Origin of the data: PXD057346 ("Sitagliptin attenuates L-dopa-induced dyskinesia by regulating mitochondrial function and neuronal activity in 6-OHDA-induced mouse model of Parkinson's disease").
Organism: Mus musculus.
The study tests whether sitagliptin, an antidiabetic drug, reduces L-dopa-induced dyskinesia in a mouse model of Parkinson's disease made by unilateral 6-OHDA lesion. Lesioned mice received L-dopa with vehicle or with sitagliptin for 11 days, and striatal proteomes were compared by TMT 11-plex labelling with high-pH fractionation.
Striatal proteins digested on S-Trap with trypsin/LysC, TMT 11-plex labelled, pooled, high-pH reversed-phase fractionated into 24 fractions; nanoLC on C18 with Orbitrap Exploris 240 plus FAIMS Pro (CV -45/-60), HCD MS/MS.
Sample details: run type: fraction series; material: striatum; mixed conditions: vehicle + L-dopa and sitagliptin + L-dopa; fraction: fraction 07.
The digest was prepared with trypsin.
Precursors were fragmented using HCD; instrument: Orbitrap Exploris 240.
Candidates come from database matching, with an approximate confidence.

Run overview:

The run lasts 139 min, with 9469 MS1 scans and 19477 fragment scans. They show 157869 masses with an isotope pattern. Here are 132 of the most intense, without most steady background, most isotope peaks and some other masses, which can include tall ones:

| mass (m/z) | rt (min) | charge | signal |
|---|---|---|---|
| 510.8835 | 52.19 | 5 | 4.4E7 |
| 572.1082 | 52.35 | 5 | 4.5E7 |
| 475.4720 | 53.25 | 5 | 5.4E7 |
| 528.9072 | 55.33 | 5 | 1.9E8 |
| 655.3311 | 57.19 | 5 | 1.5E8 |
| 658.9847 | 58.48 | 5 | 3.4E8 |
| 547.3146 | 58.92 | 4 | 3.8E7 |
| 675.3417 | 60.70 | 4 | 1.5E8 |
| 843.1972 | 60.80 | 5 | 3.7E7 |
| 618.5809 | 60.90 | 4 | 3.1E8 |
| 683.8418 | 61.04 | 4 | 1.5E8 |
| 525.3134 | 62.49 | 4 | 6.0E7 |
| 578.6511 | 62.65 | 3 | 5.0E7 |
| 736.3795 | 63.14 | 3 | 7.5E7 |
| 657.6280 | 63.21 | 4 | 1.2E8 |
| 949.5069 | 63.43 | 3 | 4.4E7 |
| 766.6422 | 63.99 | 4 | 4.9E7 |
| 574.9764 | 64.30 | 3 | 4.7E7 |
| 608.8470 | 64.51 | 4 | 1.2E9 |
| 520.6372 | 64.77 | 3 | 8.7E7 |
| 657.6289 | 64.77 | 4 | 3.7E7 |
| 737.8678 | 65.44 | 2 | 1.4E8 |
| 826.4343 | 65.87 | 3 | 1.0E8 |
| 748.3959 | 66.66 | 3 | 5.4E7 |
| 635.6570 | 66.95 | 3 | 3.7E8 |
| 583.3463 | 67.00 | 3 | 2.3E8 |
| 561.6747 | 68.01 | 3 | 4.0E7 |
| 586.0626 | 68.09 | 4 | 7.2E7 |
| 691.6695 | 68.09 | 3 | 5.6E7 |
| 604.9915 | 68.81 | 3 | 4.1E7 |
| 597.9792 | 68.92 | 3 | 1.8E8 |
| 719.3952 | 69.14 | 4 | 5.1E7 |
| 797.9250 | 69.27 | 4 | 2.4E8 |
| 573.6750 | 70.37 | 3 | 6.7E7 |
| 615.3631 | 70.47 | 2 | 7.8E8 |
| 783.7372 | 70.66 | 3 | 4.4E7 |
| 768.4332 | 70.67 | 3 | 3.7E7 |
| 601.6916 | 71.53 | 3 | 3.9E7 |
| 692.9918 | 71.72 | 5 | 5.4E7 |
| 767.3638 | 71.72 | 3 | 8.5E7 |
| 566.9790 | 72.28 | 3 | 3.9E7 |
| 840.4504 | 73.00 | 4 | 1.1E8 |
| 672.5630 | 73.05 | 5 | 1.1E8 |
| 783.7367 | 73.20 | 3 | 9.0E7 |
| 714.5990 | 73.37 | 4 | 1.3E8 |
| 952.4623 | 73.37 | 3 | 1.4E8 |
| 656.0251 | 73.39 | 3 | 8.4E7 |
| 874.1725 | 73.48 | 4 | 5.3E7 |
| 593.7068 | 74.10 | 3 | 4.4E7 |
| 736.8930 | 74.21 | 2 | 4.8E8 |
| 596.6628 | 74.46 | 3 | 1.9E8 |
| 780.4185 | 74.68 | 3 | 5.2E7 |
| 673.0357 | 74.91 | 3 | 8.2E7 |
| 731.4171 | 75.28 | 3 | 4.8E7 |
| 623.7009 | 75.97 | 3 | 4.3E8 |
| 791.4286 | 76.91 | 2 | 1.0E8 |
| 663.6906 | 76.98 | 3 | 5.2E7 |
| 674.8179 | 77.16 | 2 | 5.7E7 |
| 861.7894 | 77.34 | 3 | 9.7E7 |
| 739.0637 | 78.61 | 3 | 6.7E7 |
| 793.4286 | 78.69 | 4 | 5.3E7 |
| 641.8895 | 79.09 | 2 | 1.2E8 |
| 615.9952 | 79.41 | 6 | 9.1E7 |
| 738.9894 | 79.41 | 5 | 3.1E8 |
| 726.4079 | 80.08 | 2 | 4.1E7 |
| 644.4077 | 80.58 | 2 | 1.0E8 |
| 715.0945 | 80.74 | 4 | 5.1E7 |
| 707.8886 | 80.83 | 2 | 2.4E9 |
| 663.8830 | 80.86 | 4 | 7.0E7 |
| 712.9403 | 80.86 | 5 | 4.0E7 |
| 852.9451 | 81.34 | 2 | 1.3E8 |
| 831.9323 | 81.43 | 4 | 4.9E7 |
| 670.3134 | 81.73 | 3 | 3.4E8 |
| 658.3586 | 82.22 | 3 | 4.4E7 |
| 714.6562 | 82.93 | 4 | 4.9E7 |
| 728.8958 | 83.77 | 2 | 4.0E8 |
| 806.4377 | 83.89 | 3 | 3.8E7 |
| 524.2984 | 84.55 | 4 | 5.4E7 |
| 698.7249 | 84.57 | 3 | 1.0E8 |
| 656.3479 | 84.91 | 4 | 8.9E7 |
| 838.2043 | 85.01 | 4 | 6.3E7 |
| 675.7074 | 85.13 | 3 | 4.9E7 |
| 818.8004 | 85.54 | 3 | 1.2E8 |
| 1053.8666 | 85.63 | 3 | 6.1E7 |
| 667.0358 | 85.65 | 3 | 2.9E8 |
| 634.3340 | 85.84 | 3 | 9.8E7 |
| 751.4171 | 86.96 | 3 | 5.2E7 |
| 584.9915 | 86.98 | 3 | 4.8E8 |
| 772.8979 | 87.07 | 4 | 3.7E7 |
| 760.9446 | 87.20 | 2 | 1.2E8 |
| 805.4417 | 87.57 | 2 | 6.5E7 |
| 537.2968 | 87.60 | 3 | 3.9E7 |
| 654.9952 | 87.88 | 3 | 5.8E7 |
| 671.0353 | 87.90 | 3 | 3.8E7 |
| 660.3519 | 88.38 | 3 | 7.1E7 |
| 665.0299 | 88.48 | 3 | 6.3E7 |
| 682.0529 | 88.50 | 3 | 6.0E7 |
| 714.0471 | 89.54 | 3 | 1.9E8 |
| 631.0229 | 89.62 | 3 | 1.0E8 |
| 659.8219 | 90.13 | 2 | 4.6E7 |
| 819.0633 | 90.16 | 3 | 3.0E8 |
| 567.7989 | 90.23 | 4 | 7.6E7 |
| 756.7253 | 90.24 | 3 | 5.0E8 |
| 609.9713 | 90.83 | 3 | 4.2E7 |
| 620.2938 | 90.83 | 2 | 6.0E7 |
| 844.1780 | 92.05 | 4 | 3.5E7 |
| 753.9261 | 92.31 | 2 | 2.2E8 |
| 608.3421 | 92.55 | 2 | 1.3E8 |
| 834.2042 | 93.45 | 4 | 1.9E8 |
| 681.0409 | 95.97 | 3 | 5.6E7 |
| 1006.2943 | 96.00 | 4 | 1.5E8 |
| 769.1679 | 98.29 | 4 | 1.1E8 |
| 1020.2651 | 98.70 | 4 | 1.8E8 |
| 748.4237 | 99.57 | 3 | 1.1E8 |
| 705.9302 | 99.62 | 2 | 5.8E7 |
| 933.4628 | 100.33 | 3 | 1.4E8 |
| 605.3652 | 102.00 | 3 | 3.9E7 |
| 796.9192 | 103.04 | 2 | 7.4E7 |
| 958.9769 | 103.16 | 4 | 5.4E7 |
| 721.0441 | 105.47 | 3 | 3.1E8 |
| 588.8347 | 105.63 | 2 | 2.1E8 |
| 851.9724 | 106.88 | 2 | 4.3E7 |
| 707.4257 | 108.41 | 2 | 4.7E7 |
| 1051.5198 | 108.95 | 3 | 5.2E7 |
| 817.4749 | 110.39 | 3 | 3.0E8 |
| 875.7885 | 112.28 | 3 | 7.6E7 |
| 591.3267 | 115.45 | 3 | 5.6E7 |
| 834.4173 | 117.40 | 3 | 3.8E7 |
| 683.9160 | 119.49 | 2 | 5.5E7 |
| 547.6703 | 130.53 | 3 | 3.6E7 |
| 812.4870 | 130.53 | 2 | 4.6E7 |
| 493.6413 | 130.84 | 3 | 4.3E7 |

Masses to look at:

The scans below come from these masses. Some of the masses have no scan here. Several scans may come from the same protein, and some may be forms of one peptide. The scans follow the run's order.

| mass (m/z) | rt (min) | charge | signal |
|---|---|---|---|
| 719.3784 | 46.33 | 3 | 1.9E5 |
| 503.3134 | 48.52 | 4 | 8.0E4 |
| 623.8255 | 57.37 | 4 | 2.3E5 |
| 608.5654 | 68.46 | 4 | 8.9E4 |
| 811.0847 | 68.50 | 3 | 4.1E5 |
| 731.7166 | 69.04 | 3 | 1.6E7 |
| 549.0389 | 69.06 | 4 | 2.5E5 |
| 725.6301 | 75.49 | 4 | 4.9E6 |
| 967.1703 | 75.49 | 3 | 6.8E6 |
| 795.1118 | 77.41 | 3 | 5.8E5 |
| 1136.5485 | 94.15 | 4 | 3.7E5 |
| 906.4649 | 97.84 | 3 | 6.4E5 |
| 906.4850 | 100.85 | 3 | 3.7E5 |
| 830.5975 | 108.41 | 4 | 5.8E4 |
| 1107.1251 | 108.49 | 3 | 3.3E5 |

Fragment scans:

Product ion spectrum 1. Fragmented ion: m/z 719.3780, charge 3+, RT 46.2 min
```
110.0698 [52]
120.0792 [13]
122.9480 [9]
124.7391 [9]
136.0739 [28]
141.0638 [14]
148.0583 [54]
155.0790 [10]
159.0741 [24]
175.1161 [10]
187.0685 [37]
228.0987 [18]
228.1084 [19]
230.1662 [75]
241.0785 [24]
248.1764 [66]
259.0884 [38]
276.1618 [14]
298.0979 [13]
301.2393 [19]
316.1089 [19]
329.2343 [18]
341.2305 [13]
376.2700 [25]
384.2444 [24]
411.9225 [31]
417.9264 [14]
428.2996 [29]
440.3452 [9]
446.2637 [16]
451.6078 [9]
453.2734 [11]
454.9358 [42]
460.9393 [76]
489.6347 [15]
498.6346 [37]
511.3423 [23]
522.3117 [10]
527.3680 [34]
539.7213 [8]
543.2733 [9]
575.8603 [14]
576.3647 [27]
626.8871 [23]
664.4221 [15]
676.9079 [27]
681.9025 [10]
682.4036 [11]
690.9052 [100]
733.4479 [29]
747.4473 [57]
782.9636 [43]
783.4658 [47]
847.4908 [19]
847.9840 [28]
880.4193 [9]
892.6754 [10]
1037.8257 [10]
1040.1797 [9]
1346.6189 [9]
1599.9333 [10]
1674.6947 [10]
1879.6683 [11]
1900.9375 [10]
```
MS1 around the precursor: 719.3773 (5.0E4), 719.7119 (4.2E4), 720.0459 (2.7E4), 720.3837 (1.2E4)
Top hit: [TMT6plex]-VVVHK[TMT6plex]ETELAEEGEE
Probability: 99%
From: Band 4.1-like protein 2 (Epb41l2, O70318)
Fragment assignments:
690.91: b8^2+
230.17: tag ion
747.45: b9^2+
148.06: y1
110.07: H immonium
783.47: b10^2+ isotope
782.96: b10^2+
259.09: y2-H2O
527.37: b3
428.30: b2
511.34: b5^2+
301.24: a1
316.11: y3-H2O
847.49: b11^2+
329.23: b1
664.42: b4
575.86: b6^2+
682.40: b8-H2O^2+ isotope
681.90: b8-H2O^2+

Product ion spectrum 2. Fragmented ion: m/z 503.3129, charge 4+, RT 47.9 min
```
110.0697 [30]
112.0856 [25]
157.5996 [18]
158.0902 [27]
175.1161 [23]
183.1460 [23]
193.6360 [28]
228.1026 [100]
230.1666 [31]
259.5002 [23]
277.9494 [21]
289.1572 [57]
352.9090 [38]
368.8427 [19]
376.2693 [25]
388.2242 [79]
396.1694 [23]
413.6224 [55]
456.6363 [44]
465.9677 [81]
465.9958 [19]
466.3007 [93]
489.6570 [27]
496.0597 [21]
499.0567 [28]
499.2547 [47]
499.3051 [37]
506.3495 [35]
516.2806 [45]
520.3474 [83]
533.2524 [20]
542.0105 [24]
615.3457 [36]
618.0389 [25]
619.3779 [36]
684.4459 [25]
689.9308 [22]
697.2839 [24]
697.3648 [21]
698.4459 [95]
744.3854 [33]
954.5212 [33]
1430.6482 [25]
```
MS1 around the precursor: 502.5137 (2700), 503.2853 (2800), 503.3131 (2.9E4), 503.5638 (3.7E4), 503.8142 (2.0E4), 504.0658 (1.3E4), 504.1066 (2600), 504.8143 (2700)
Top hit: [TMT6plex]-RILSK[TMT6plex]PIEVQVGGR
Probability: 99%
From: Probable ATP-dependent RNA helicase DDX46 (Ddx46, Q569Z5)
Fragment assignments:
698.45: b8^2+
466.30: b8^3+ isotope
520.35: b5-NH3^2+
465.97: b8^3+
388.22: y4
289.16: y3
499.25: y5-NH3
516.28: y5
352.91: b5^3+
499.31: prec-NH3^4+ isotope
615.35: y6
954.52: y9
744.39: y7
230.17: tag ion
499.06: prec-NH3^4+
193.64: b1^2+
158.09: y1-NH3
112.09: R-NH3 immonium
175.12: y1
689.93: b8-NH3^2+

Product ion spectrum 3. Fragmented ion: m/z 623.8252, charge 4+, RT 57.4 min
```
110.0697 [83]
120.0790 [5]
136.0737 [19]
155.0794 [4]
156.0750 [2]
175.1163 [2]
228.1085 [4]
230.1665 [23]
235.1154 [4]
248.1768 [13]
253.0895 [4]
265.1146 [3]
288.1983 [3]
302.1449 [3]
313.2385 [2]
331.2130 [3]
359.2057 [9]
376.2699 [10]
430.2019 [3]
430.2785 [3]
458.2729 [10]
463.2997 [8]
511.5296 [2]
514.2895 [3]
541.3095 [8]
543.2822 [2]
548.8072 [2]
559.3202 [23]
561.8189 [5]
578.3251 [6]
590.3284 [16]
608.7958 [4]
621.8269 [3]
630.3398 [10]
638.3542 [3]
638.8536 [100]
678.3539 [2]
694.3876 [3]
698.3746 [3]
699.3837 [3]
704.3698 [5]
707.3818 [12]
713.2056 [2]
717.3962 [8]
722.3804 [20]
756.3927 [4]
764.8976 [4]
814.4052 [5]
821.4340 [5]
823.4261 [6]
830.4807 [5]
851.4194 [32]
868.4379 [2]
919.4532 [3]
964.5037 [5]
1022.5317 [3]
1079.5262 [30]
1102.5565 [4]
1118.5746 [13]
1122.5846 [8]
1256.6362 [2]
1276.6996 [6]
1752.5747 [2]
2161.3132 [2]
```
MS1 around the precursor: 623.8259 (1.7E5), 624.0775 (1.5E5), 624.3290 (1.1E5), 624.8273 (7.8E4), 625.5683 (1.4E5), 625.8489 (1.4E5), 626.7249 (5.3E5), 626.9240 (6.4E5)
Top hit: [TMT6plex]-EVTYELDHPGFQIRDSK[TMT6plex]
Probability: 99%
From: CCR4-NOT transcription complex subunit 1 (Cnot1, Q6ZQ08)
Fragment assignments:
638.85: y9^2+
110.07: H immonium
851.42: b5
1079.53: b7
230.17: tag ion
559.32: b3
722.38: b4
136.07: Y immonium
590.33: y8^2+
707.38: y10^2+
458.27: b2
630.34: y9-NH3^2+
376.27: y1
359.21: b1
541.31: b3-H2O
717.40: y4-NH3
463.30: y2
578.33: y3
823.43: a5
1276.70: y9
964.50: b6
120.08: F immonium
704.37: b4-H2O
830.48: y5-NH3
821.43: y12^2+
561.82: y7^2+
608.80: b8^2+
155.08: PG internal
764.90: y11^2+
235.12: HP internal
253.09: DH internal
430.28: a2
331.21: a1
430.20: PGFQ internal
699.38: PGFQIR internal
302.14: PGF internal
265.11: TY internal
694.39: a4
698.37: y10-H2O^2+
543.28: PGFQI internal

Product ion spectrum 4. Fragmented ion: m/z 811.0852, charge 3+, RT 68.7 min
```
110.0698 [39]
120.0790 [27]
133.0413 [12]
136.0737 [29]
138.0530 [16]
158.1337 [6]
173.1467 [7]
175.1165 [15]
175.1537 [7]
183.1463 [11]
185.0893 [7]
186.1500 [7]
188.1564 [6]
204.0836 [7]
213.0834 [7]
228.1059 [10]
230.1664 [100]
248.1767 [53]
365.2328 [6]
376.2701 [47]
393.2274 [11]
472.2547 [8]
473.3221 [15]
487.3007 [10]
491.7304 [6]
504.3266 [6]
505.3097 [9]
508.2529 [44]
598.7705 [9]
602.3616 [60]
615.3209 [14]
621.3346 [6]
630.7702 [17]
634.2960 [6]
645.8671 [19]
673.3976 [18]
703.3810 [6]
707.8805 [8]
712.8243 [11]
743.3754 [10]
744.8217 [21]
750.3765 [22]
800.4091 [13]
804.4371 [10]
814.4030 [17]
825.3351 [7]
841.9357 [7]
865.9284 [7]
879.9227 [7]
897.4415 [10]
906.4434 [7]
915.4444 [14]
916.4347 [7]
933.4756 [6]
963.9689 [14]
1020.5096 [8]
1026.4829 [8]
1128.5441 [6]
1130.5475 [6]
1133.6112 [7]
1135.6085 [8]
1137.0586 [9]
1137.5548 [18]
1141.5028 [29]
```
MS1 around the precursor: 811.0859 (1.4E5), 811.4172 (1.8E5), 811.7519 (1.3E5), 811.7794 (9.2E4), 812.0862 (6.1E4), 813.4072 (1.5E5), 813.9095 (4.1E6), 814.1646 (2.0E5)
Top hit: [TMT6plex]-YDIEFEDK[TMT6plex]EMAPEK[TMT6plex]
Probability: 99%
From: Neural cell adhesion molecule L1 (L1cam, Q6PGJ3)
Fragment assignments:
230.17: tag ion
602.36: y3
376.27: y1
508.25: b2
136.07: Y immonium
1141.50: b7
120.08: F immonium
750.38: b4
645.87: y7^2+
673.40: y4
814.40: b9^2+
963.97: b12^2+
915.44: b11^2+
393.23: b1
804.44: y5
487.30: y2-H2O
897.44: b5
505.31: y2
1026.48: b6
906.44: b11-H2O^2+
879.92: b10^2+
365.23: a1
621.33: b3
703.38: y8^2+
933.48: y6

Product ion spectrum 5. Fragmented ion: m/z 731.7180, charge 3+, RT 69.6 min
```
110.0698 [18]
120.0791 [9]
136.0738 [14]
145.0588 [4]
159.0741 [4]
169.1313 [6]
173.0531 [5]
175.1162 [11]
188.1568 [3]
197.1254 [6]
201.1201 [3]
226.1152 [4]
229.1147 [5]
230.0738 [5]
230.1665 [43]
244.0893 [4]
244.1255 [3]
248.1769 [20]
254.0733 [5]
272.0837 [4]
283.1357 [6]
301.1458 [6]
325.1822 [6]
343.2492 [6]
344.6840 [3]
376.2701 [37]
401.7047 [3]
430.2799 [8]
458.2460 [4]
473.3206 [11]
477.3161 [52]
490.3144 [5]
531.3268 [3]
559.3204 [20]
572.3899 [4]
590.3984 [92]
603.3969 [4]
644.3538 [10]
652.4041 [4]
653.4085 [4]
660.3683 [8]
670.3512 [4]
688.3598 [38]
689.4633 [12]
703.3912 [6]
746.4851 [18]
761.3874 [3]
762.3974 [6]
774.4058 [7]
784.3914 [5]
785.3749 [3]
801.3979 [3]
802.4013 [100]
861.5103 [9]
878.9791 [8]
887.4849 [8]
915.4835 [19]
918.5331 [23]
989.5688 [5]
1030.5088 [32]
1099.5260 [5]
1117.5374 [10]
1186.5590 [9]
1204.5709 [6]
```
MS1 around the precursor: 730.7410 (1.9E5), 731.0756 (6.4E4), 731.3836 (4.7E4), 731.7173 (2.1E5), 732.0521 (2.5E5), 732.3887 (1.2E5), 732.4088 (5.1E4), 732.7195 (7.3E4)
Top hit: [TMT6plex]-LSEENIDSSAGN[Deamidated]GVLTK[TMT6plex]
Probability: 99%
From: RAB11-binding protein RELCH (Relch, Q148V7)
Fragment assignments:
802.40: b5
590.40: y3
477.32: y2
230.17: tag ion
688.36: b4
376.27: y1
1030.51: b7
918.53: y7
559.32: b3
915.48: b6
746.49: y5
689.46: y4
1117.54: b8
861.51: y6
1186.56: b9-H2O
660.37: a4
430.28: b2
887.48: a6
774.41: a5
343.25: b1
1204.57: b9
229.11: ID internal
784.39: b5-H2O
1099.53: b8-H2O
989.57: y8
230.07: GN[Deamidated]G internal
173.05: GN[Deamidated] internal
670.35: b4-H2O
244.09: EN internal
145.06: GN[Deamidated]-CO internal
159.07: SA internal
572.39: y3-H2O
785.37: b5-NH3
201.12: ID-CO internal
531.33: a3

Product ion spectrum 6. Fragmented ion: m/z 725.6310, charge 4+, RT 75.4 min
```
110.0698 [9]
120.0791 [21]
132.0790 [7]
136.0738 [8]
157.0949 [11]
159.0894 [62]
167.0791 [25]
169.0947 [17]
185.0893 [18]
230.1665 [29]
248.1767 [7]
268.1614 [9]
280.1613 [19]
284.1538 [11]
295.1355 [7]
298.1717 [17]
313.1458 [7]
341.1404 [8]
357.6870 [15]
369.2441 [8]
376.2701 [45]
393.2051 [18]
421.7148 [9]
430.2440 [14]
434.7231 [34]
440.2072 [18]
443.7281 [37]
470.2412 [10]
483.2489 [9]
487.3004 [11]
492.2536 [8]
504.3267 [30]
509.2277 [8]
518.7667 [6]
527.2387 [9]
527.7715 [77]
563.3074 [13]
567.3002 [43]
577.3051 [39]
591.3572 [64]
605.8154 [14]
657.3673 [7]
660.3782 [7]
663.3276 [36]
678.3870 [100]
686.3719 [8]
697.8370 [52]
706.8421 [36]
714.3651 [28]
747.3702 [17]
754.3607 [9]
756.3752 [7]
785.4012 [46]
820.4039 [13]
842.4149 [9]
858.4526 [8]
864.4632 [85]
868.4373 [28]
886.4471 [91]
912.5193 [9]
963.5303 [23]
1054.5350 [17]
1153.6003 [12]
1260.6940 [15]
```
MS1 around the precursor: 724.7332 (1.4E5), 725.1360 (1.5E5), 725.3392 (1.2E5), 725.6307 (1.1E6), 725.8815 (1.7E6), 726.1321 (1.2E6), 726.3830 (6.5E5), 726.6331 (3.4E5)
Top hit: [TMT6plex]-AEHFATPAVGDSVQPSLVWSSQK[TMT6plex]
Probability: 99%
From: RAB11-binding protein RELCH (Relch, Q148V7)
Fragment assignments:
678.39: y4
886.45: b6
864.46: y5
527.77: b8^2+
591.36: y3
159.09: W immonium
697.84: b12-H2O^2+
785.40: b5
376.27: y1
567.30: b3
577.31: b9^2+
443.73: b6^2+
706.84: b12^2+
663.33: b11^2+
434.72: b6-H2O^2+
504.33: y2
230.17: tag ion
714.37: b4
868.44: b6-H2O
167.08: PS-H2O internal
963.53: y6
120.08: F immonium
280.16: PSL-H2O internal
393.21: b5^2+
185.09: PS internal
440.21: PAVGD internal
747.37: b13-H2O^2+
1054.54: b8
298.17: PSL internal
169.09: PA internal
1260.69: y9
357.69: b4^2+
430.24: b2
605.82: b10^2+
820.40: b14^2+
1153.60: b9
284.15: b3^2+
157.09: VG internal
487.30: y2-NH3
483.25: b7-H2O^2+
110.07: H immonium
268.16: PAV internal
527.24: PAVGDS internal
492.25: b7^2+
858.45: a6
686.37: y10-NH3^2+
313.15: QPS internal
295.14: QPS-H2O internal
756.38: b13^2+
660.38: y4-H2O
518.77: b8-H2O^2+

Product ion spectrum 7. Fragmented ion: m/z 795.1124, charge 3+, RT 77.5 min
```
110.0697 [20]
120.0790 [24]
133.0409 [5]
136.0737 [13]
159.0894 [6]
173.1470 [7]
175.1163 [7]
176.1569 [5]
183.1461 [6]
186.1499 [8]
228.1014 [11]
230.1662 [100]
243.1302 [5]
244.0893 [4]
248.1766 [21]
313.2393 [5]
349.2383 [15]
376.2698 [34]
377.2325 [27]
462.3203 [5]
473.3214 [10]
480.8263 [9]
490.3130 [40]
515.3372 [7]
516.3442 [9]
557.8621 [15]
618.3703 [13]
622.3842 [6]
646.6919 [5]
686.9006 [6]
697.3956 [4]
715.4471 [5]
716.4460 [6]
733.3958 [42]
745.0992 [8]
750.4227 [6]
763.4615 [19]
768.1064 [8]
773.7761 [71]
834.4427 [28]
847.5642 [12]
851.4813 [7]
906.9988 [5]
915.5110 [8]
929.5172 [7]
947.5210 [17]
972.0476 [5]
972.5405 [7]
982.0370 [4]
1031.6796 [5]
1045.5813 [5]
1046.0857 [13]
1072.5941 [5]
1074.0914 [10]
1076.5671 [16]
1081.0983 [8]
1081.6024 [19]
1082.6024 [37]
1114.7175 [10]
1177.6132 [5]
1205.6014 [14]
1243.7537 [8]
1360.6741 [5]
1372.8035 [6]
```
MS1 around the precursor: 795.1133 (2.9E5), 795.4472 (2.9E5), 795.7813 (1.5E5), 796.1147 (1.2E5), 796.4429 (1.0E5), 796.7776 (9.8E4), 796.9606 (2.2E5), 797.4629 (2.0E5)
Top hit: [TMT6plex]-FLQDTIEEM[Oxidation]ALK[TMT6plex]NK[TMT6plex]
Probability: 99%
From: Mitochondrial proton/calcium exchanger protein (Letm1, Q9Z2I0)
Fragment assignments:
230.17: tag ion
773.78: prec-CH4SO^3+
733.40: b4
490.31: b2
376.27: y1
834.44: b5
377.23: b1
120.08: F immonium
947.52: b6
1076.57: b7
349.24: a1
1205.60: b8
618.37: b3
847.56: y3
1114.72: y6-CH4SO
480.83: y4^2+
516.34: y5^2+
1243.75: y7-CH4SO
929.52: b6-H2O
1372.80: y8-CH4SO
1031.68: y5
462.32: a2
1177.61: a8

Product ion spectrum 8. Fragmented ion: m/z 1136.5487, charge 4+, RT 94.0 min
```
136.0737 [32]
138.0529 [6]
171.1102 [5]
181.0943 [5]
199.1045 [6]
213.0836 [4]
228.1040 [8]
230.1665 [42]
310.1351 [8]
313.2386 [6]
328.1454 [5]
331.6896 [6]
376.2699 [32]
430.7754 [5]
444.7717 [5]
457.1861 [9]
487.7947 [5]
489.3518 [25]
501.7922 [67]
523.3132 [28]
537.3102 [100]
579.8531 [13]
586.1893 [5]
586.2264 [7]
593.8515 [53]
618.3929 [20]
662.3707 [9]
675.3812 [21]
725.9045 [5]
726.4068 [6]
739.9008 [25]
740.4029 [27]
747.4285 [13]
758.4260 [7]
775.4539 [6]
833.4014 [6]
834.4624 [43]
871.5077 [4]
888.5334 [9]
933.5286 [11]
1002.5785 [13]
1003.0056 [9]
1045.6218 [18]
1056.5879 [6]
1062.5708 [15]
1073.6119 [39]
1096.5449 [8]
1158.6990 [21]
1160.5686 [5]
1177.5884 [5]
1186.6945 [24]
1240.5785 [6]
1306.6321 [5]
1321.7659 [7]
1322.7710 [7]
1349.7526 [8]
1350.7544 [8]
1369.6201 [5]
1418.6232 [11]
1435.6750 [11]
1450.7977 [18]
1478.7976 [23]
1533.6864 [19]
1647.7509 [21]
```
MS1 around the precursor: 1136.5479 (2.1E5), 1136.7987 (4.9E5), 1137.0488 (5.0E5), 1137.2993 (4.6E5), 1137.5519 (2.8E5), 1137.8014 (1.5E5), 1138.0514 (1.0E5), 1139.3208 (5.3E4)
Top hit: [TMT6plex]-RFEIINAIYEPTEEEC[Carbamidomethyl]EWK[TMT6plex]PDEEDEVSEELK[TMT6plex]
Probability: 99%
From: Nucleosome assembly protein 1-like 1 (Nap1l1, P28656)
Fragment assignments:
537.31: b7^2+
501.79: b6^2+
593.85: b8^2+
834.46: y5
230.17: tag ion
1073.61: b7
136.07: Y immonium
376.27: y1
740.40: b10^2+ isotope
739.90: b10^2+
489.35: y2
1186.69: b8
1478.80: b10
1158.70: a8
1647.75: y12
675.38: b9^2+
618.39: y3
1533.69: y11-NH3
1450.80: a10
1045.62: a7
1062.57: y7
1002.58: b6
747.43: y4
933.53: y6
1435.68: y10
1003.01: y13^2+
888.53: b5
662.37: b3
457.19: EPTE internal
1350.75: b9 isotope
1349.75: b9
310.14: EPT-H2O internal
586.23: PTEEE internal
1322.77: a9 isotope
758.43: b4-NH3
1321.77: a9
775.45: b4
331.69: b3^2+
833.40: C[Carbamidomethyl]EWK[TMT6plex] internal
199.10: PT internal
1240.58: y16^2+
1056.59: b7-NH3
1177.59: y8
181.09: PT-H2O internal
444.77: b5^2+
586.19: PDEED internal
171.11: PT-CO internal
1306.63: y9
1160.57: y15^2+
1369.62: y18^2+
328.15: EPT internal
213.08: PD internal
871.51: b5-NH3

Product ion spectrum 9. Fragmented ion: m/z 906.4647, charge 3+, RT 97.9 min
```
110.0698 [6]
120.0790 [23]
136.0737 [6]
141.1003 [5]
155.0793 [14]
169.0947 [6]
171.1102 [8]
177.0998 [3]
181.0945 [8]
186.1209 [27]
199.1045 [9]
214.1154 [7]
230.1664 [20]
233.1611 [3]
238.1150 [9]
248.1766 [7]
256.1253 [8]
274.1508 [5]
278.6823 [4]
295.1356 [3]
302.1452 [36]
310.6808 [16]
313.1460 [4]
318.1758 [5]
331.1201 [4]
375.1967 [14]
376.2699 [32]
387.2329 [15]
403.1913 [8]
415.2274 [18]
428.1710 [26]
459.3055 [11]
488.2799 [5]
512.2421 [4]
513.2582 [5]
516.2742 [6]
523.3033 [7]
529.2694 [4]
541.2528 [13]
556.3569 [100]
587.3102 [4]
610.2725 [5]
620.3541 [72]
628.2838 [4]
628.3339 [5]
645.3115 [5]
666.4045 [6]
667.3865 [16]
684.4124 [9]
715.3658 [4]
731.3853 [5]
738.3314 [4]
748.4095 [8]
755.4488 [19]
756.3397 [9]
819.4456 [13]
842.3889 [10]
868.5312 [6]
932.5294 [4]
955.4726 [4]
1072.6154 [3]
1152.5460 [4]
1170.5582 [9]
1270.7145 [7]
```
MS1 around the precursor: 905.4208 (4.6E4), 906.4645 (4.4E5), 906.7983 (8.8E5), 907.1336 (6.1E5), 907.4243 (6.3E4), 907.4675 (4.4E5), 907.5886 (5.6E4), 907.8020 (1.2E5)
Top hit: NVPGFLPTNDLSQPTGFLAQPM[Oxidation]K[TMT6plex]
Probability: 90%
From: CCR4-NOT transcription complex subunit 1 (Cnot1, Q6ZQ08)
Fragment assignments:
556.36: y3-CH4SO
620.35: y3
302.15: PGF internal
376.27: y1
186.12: a2
428.17: PTND internal
120.08: F immonium
230.17: tag ion
755.45: y5-CH4SO
415.23: PGFL internal
310.68: y3^2+
819.45: y5
541.25: PTNDL internal
459.31: y2-CH4SO
684.41: y4-CH4SO
238.12: PTG-H2O internal
403.19: PTGF internal
256.13: PTG internal
748.41: y4
214.12: b2
523.30: y2
1270.71: y10-CH4SO
868.53: y6-CH4SO
516.27: PTGFL internal
628.33: b6
731.39: y4-NH3
318.18: GFL internal
313.15: PTN internal
278.68: y3-CH4SO^2+
628.28: PTNDLS internal
587.31: PTGFLA internal
932.53: y6
331.12: TND internal
295.14: PTN-H2O internal
1072.62: y8-CH4SO

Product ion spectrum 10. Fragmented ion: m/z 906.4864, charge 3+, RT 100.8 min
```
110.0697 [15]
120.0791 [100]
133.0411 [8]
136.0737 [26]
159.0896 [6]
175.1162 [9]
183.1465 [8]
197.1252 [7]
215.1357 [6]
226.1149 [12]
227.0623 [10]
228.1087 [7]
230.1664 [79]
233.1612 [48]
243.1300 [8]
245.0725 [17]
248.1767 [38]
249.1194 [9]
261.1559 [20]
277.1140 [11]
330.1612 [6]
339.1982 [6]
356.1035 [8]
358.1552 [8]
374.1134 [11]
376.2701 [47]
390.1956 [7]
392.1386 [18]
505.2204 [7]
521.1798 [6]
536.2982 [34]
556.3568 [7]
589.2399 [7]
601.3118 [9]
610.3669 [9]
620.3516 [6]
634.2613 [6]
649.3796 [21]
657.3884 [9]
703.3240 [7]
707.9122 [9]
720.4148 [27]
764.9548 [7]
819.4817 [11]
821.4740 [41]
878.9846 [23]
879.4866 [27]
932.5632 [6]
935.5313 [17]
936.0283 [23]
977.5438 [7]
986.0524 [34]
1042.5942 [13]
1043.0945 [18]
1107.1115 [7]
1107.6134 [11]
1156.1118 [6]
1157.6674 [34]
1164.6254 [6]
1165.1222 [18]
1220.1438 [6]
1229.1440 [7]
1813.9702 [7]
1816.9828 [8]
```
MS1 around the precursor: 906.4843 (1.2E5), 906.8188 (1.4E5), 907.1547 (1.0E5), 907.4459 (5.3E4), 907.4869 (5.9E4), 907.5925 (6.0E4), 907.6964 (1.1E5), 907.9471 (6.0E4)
Top hit: LFEDELTLDNLTRPQLVALC[Carbamidomethyl]K[TMT6plex]
Probability: 99%
From: Mitochondrial proton/calcium exchanger protein (Letm1, Q9Z2I0)
Fragment assignments:
120.08: F immonium
230.17: tag ion
233.16: a2
376.27: y1
821.47: y12^2+
1157.67: y8
536.30: y2
986.05: y15^2+
720.41: y4
879.49: y13^2+ isotope
936.03: y14^2+ isotope
878.98: y13^2+
649.38: y3
261.16: b2
1043.09: y16^2+ isotope
392.14: FED internal
935.53: y14^2+
245.07: ED internal
1042.59: y16^2+
226.11: PQ internal
1107.61: y17^2+ isotope
819.48: y5
277.11: FE internal
374.11: EDE internal
227.06: ED-H2O internal
707.91: y10^2+
657.39: y9^2+
249.12: FE-CO internal
243.13: EL internal
133.04: C(cam) immonium
356.10: EDE-H2O internal
358.16: DEL internal
197.13: LT-H2O internal
977.54: y15-NH3^2+
390.20: b3
1107.11: y17^2+
505.22: b4
1229.14: y19^2+
330.16: TLD internal
1164.63: y18^2+
215.14: LT internal
634.26: b5
932.56: y6
1220.14: y19-H2O^2+
339.20: PQL internal
1156.11: y18-NH3^2+
521.18: FEDE internal

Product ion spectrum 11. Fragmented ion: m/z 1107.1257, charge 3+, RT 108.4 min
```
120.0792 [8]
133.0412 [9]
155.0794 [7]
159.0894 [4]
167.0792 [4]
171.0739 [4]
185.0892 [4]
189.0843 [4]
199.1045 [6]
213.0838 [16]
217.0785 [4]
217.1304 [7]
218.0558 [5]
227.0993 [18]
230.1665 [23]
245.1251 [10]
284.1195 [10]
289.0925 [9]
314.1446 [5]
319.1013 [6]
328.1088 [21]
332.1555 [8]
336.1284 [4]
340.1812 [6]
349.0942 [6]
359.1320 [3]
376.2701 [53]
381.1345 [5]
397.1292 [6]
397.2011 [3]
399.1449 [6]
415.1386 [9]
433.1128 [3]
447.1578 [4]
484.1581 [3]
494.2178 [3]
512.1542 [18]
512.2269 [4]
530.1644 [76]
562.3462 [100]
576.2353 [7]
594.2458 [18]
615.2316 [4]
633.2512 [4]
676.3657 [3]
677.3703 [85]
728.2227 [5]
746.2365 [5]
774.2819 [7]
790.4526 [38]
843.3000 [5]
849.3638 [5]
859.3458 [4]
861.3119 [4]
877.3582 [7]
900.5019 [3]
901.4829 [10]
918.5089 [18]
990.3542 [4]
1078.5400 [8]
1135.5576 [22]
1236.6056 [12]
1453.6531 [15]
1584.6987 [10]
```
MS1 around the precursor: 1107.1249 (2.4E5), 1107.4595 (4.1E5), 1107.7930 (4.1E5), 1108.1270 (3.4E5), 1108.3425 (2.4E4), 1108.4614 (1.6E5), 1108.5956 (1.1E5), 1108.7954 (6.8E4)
Top hit: SEPDDSDPFSFDGPEIMGC[Carbamidomethyl]TGC[Carbamidomethyl]QIDWK[TMT6plex]
Probability: 99%
From: Nucleosome assembly protein 1-like 1 (Nap1l1, P28656)
Fragment assignments:
562.35: y2
677.37: y3
530.16: PDDSD internal
376.27: y1
790.45: y4
230.17: tag ion
1135.56: y7
328.11: PDD internal
227.10: EP internal
594.25: PFSFD internal
918.51: y5
213.08: PD internal
1453.65: y10
1236.61: y8
901.48: y5-NH3
284.12: GPE internal
245.13: PF internal
1584.70: y11
415.14: PDDS internal
133.04: C(cam) immonium
289.09: C[Carbamidomethyl]Q internal
120.08: F immonium
1078.54: y6
332.16: PFS internal
217.13: PF-CO internal
155.08: GP internal
199.10: EP-CO internal
349.09: MGC[Carbamidomethyl] internal
319.10: GC[Carbamidomethyl]T internal
340.18: PEI internal
399.14: DGPE internal
728.22: b7-H2O
746.24: b7
314.14: PFS-H2O internal
218.06: GC[Carbamidomethyl] internal
189.08: a2
159.09: W immonium
217.08: b2
990.35: b9
185.09: PD-CO internal
447.16: TGC[Carbamidomethyl]Q internal
397.20: GPEI internal
433.11: DDSD internal
900.50: y5-H2O

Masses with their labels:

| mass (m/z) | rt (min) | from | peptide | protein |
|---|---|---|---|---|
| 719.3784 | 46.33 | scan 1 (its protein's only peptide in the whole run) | [TMT6plex]-VVVHK[TMT6plex]ETELAEEGEE | Epb41l2 (rests on one peptide) |
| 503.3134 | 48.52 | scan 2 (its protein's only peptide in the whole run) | [TMT6plex]-RILSK[TMT6plex]PIEVQVGGR | Ddx46 (rests on one peptide) |
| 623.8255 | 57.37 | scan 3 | [TMT6plex]-EVTYELDHPGFQIRDSK[TMT6plex] | Cnot1 |
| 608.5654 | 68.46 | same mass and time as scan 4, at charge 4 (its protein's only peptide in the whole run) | [TMT6plex]-YDIEFEDK[TMT6plex]EMAPEK[TMT6plex] | L1cam (rests on one peptide) |
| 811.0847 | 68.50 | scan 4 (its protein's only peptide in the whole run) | [TMT6plex]-YDIEFEDK[TMT6plex]EMAPEK[TMT6plex] | L1cam (rests on one peptide) |
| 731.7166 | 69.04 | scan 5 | [TMT6plex]-LSEENIDSSAGN[Deamidated]GVLTK[TMT6plex] | Relch |
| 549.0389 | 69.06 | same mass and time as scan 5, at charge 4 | [TMT6plex]-LSEENIDSSAGN[Deamidated]GVLTK[TMT6plex] | Relch |
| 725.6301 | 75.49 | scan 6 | [TMT6plex]-AEHFATPAVGDSVQPSLVWSSQK[TMT6plex] | Relch |
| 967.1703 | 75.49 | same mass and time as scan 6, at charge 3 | [TMT6plex]-AEHFATPAVGDSVQPSLVWSSQK[TMT6plex] | Relch |
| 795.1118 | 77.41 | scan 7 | [TMT6plex]-FLQDTIEEM[Oxidation]ALK[TMT6plex]NK[TMT6plex] | Letm1 |
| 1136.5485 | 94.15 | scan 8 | [TMT6plex]-RFEIINAIYEPTEEEC[Carbamidomethyl]EWK[TMT6plex]PDEEDEVSEELK[TMT6plex] | Nap1l1 |
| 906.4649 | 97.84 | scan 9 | NVPGFLPTNDLSQPTGFLAQPM[Oxidation]K[TMT6plex] | Cnot1 |
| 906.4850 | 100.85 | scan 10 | LFEDELTLDNLTRPQLVALC[Carbamidomethyl]K[TMT6plex] | Letm1 |
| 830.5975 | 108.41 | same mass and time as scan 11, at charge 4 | SEPDDSDPFSFDGPEIMGC[Carbamidomethyl]TGC[Carbamidomethyl]QIDWK[TMT6plex] | Nap1l1 |
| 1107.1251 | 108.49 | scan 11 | SEPDDSDPFSFDGPEIMGC[Carbamidomethyl]TGC[Carbamidomethyl]QIDWK[TMT6plex] | Nap1l1 |

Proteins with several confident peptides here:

- Scans 3 and 9: 2 peptides of CCR4-NOT transcription complex subunit 1 (Cnot1, Q6ZQ08). These scans cover residues 356-372 and 1577-1599 of its 2375 residues.
- Scans 5 and 6: 2 peptides of RAB11-binding protein RELCH (Relch, Q148V7). These scans cover residues 392-414 and 888-904 of its 1216 residues.
- Scans 7 and 10: 2 peptides of Mitochondrial proton/calcium exchanger protein (Letm1, Q9Z2I0). These scans cover residues 262-275 and 310-330 of its 738 residues.
- Scans 8 and 11: 2 peptides of Nucleosome assembly protein 1-like 1 (Nap1l1, P28656). These scans cover residues 117-147 and 237-263 of its 391 residues.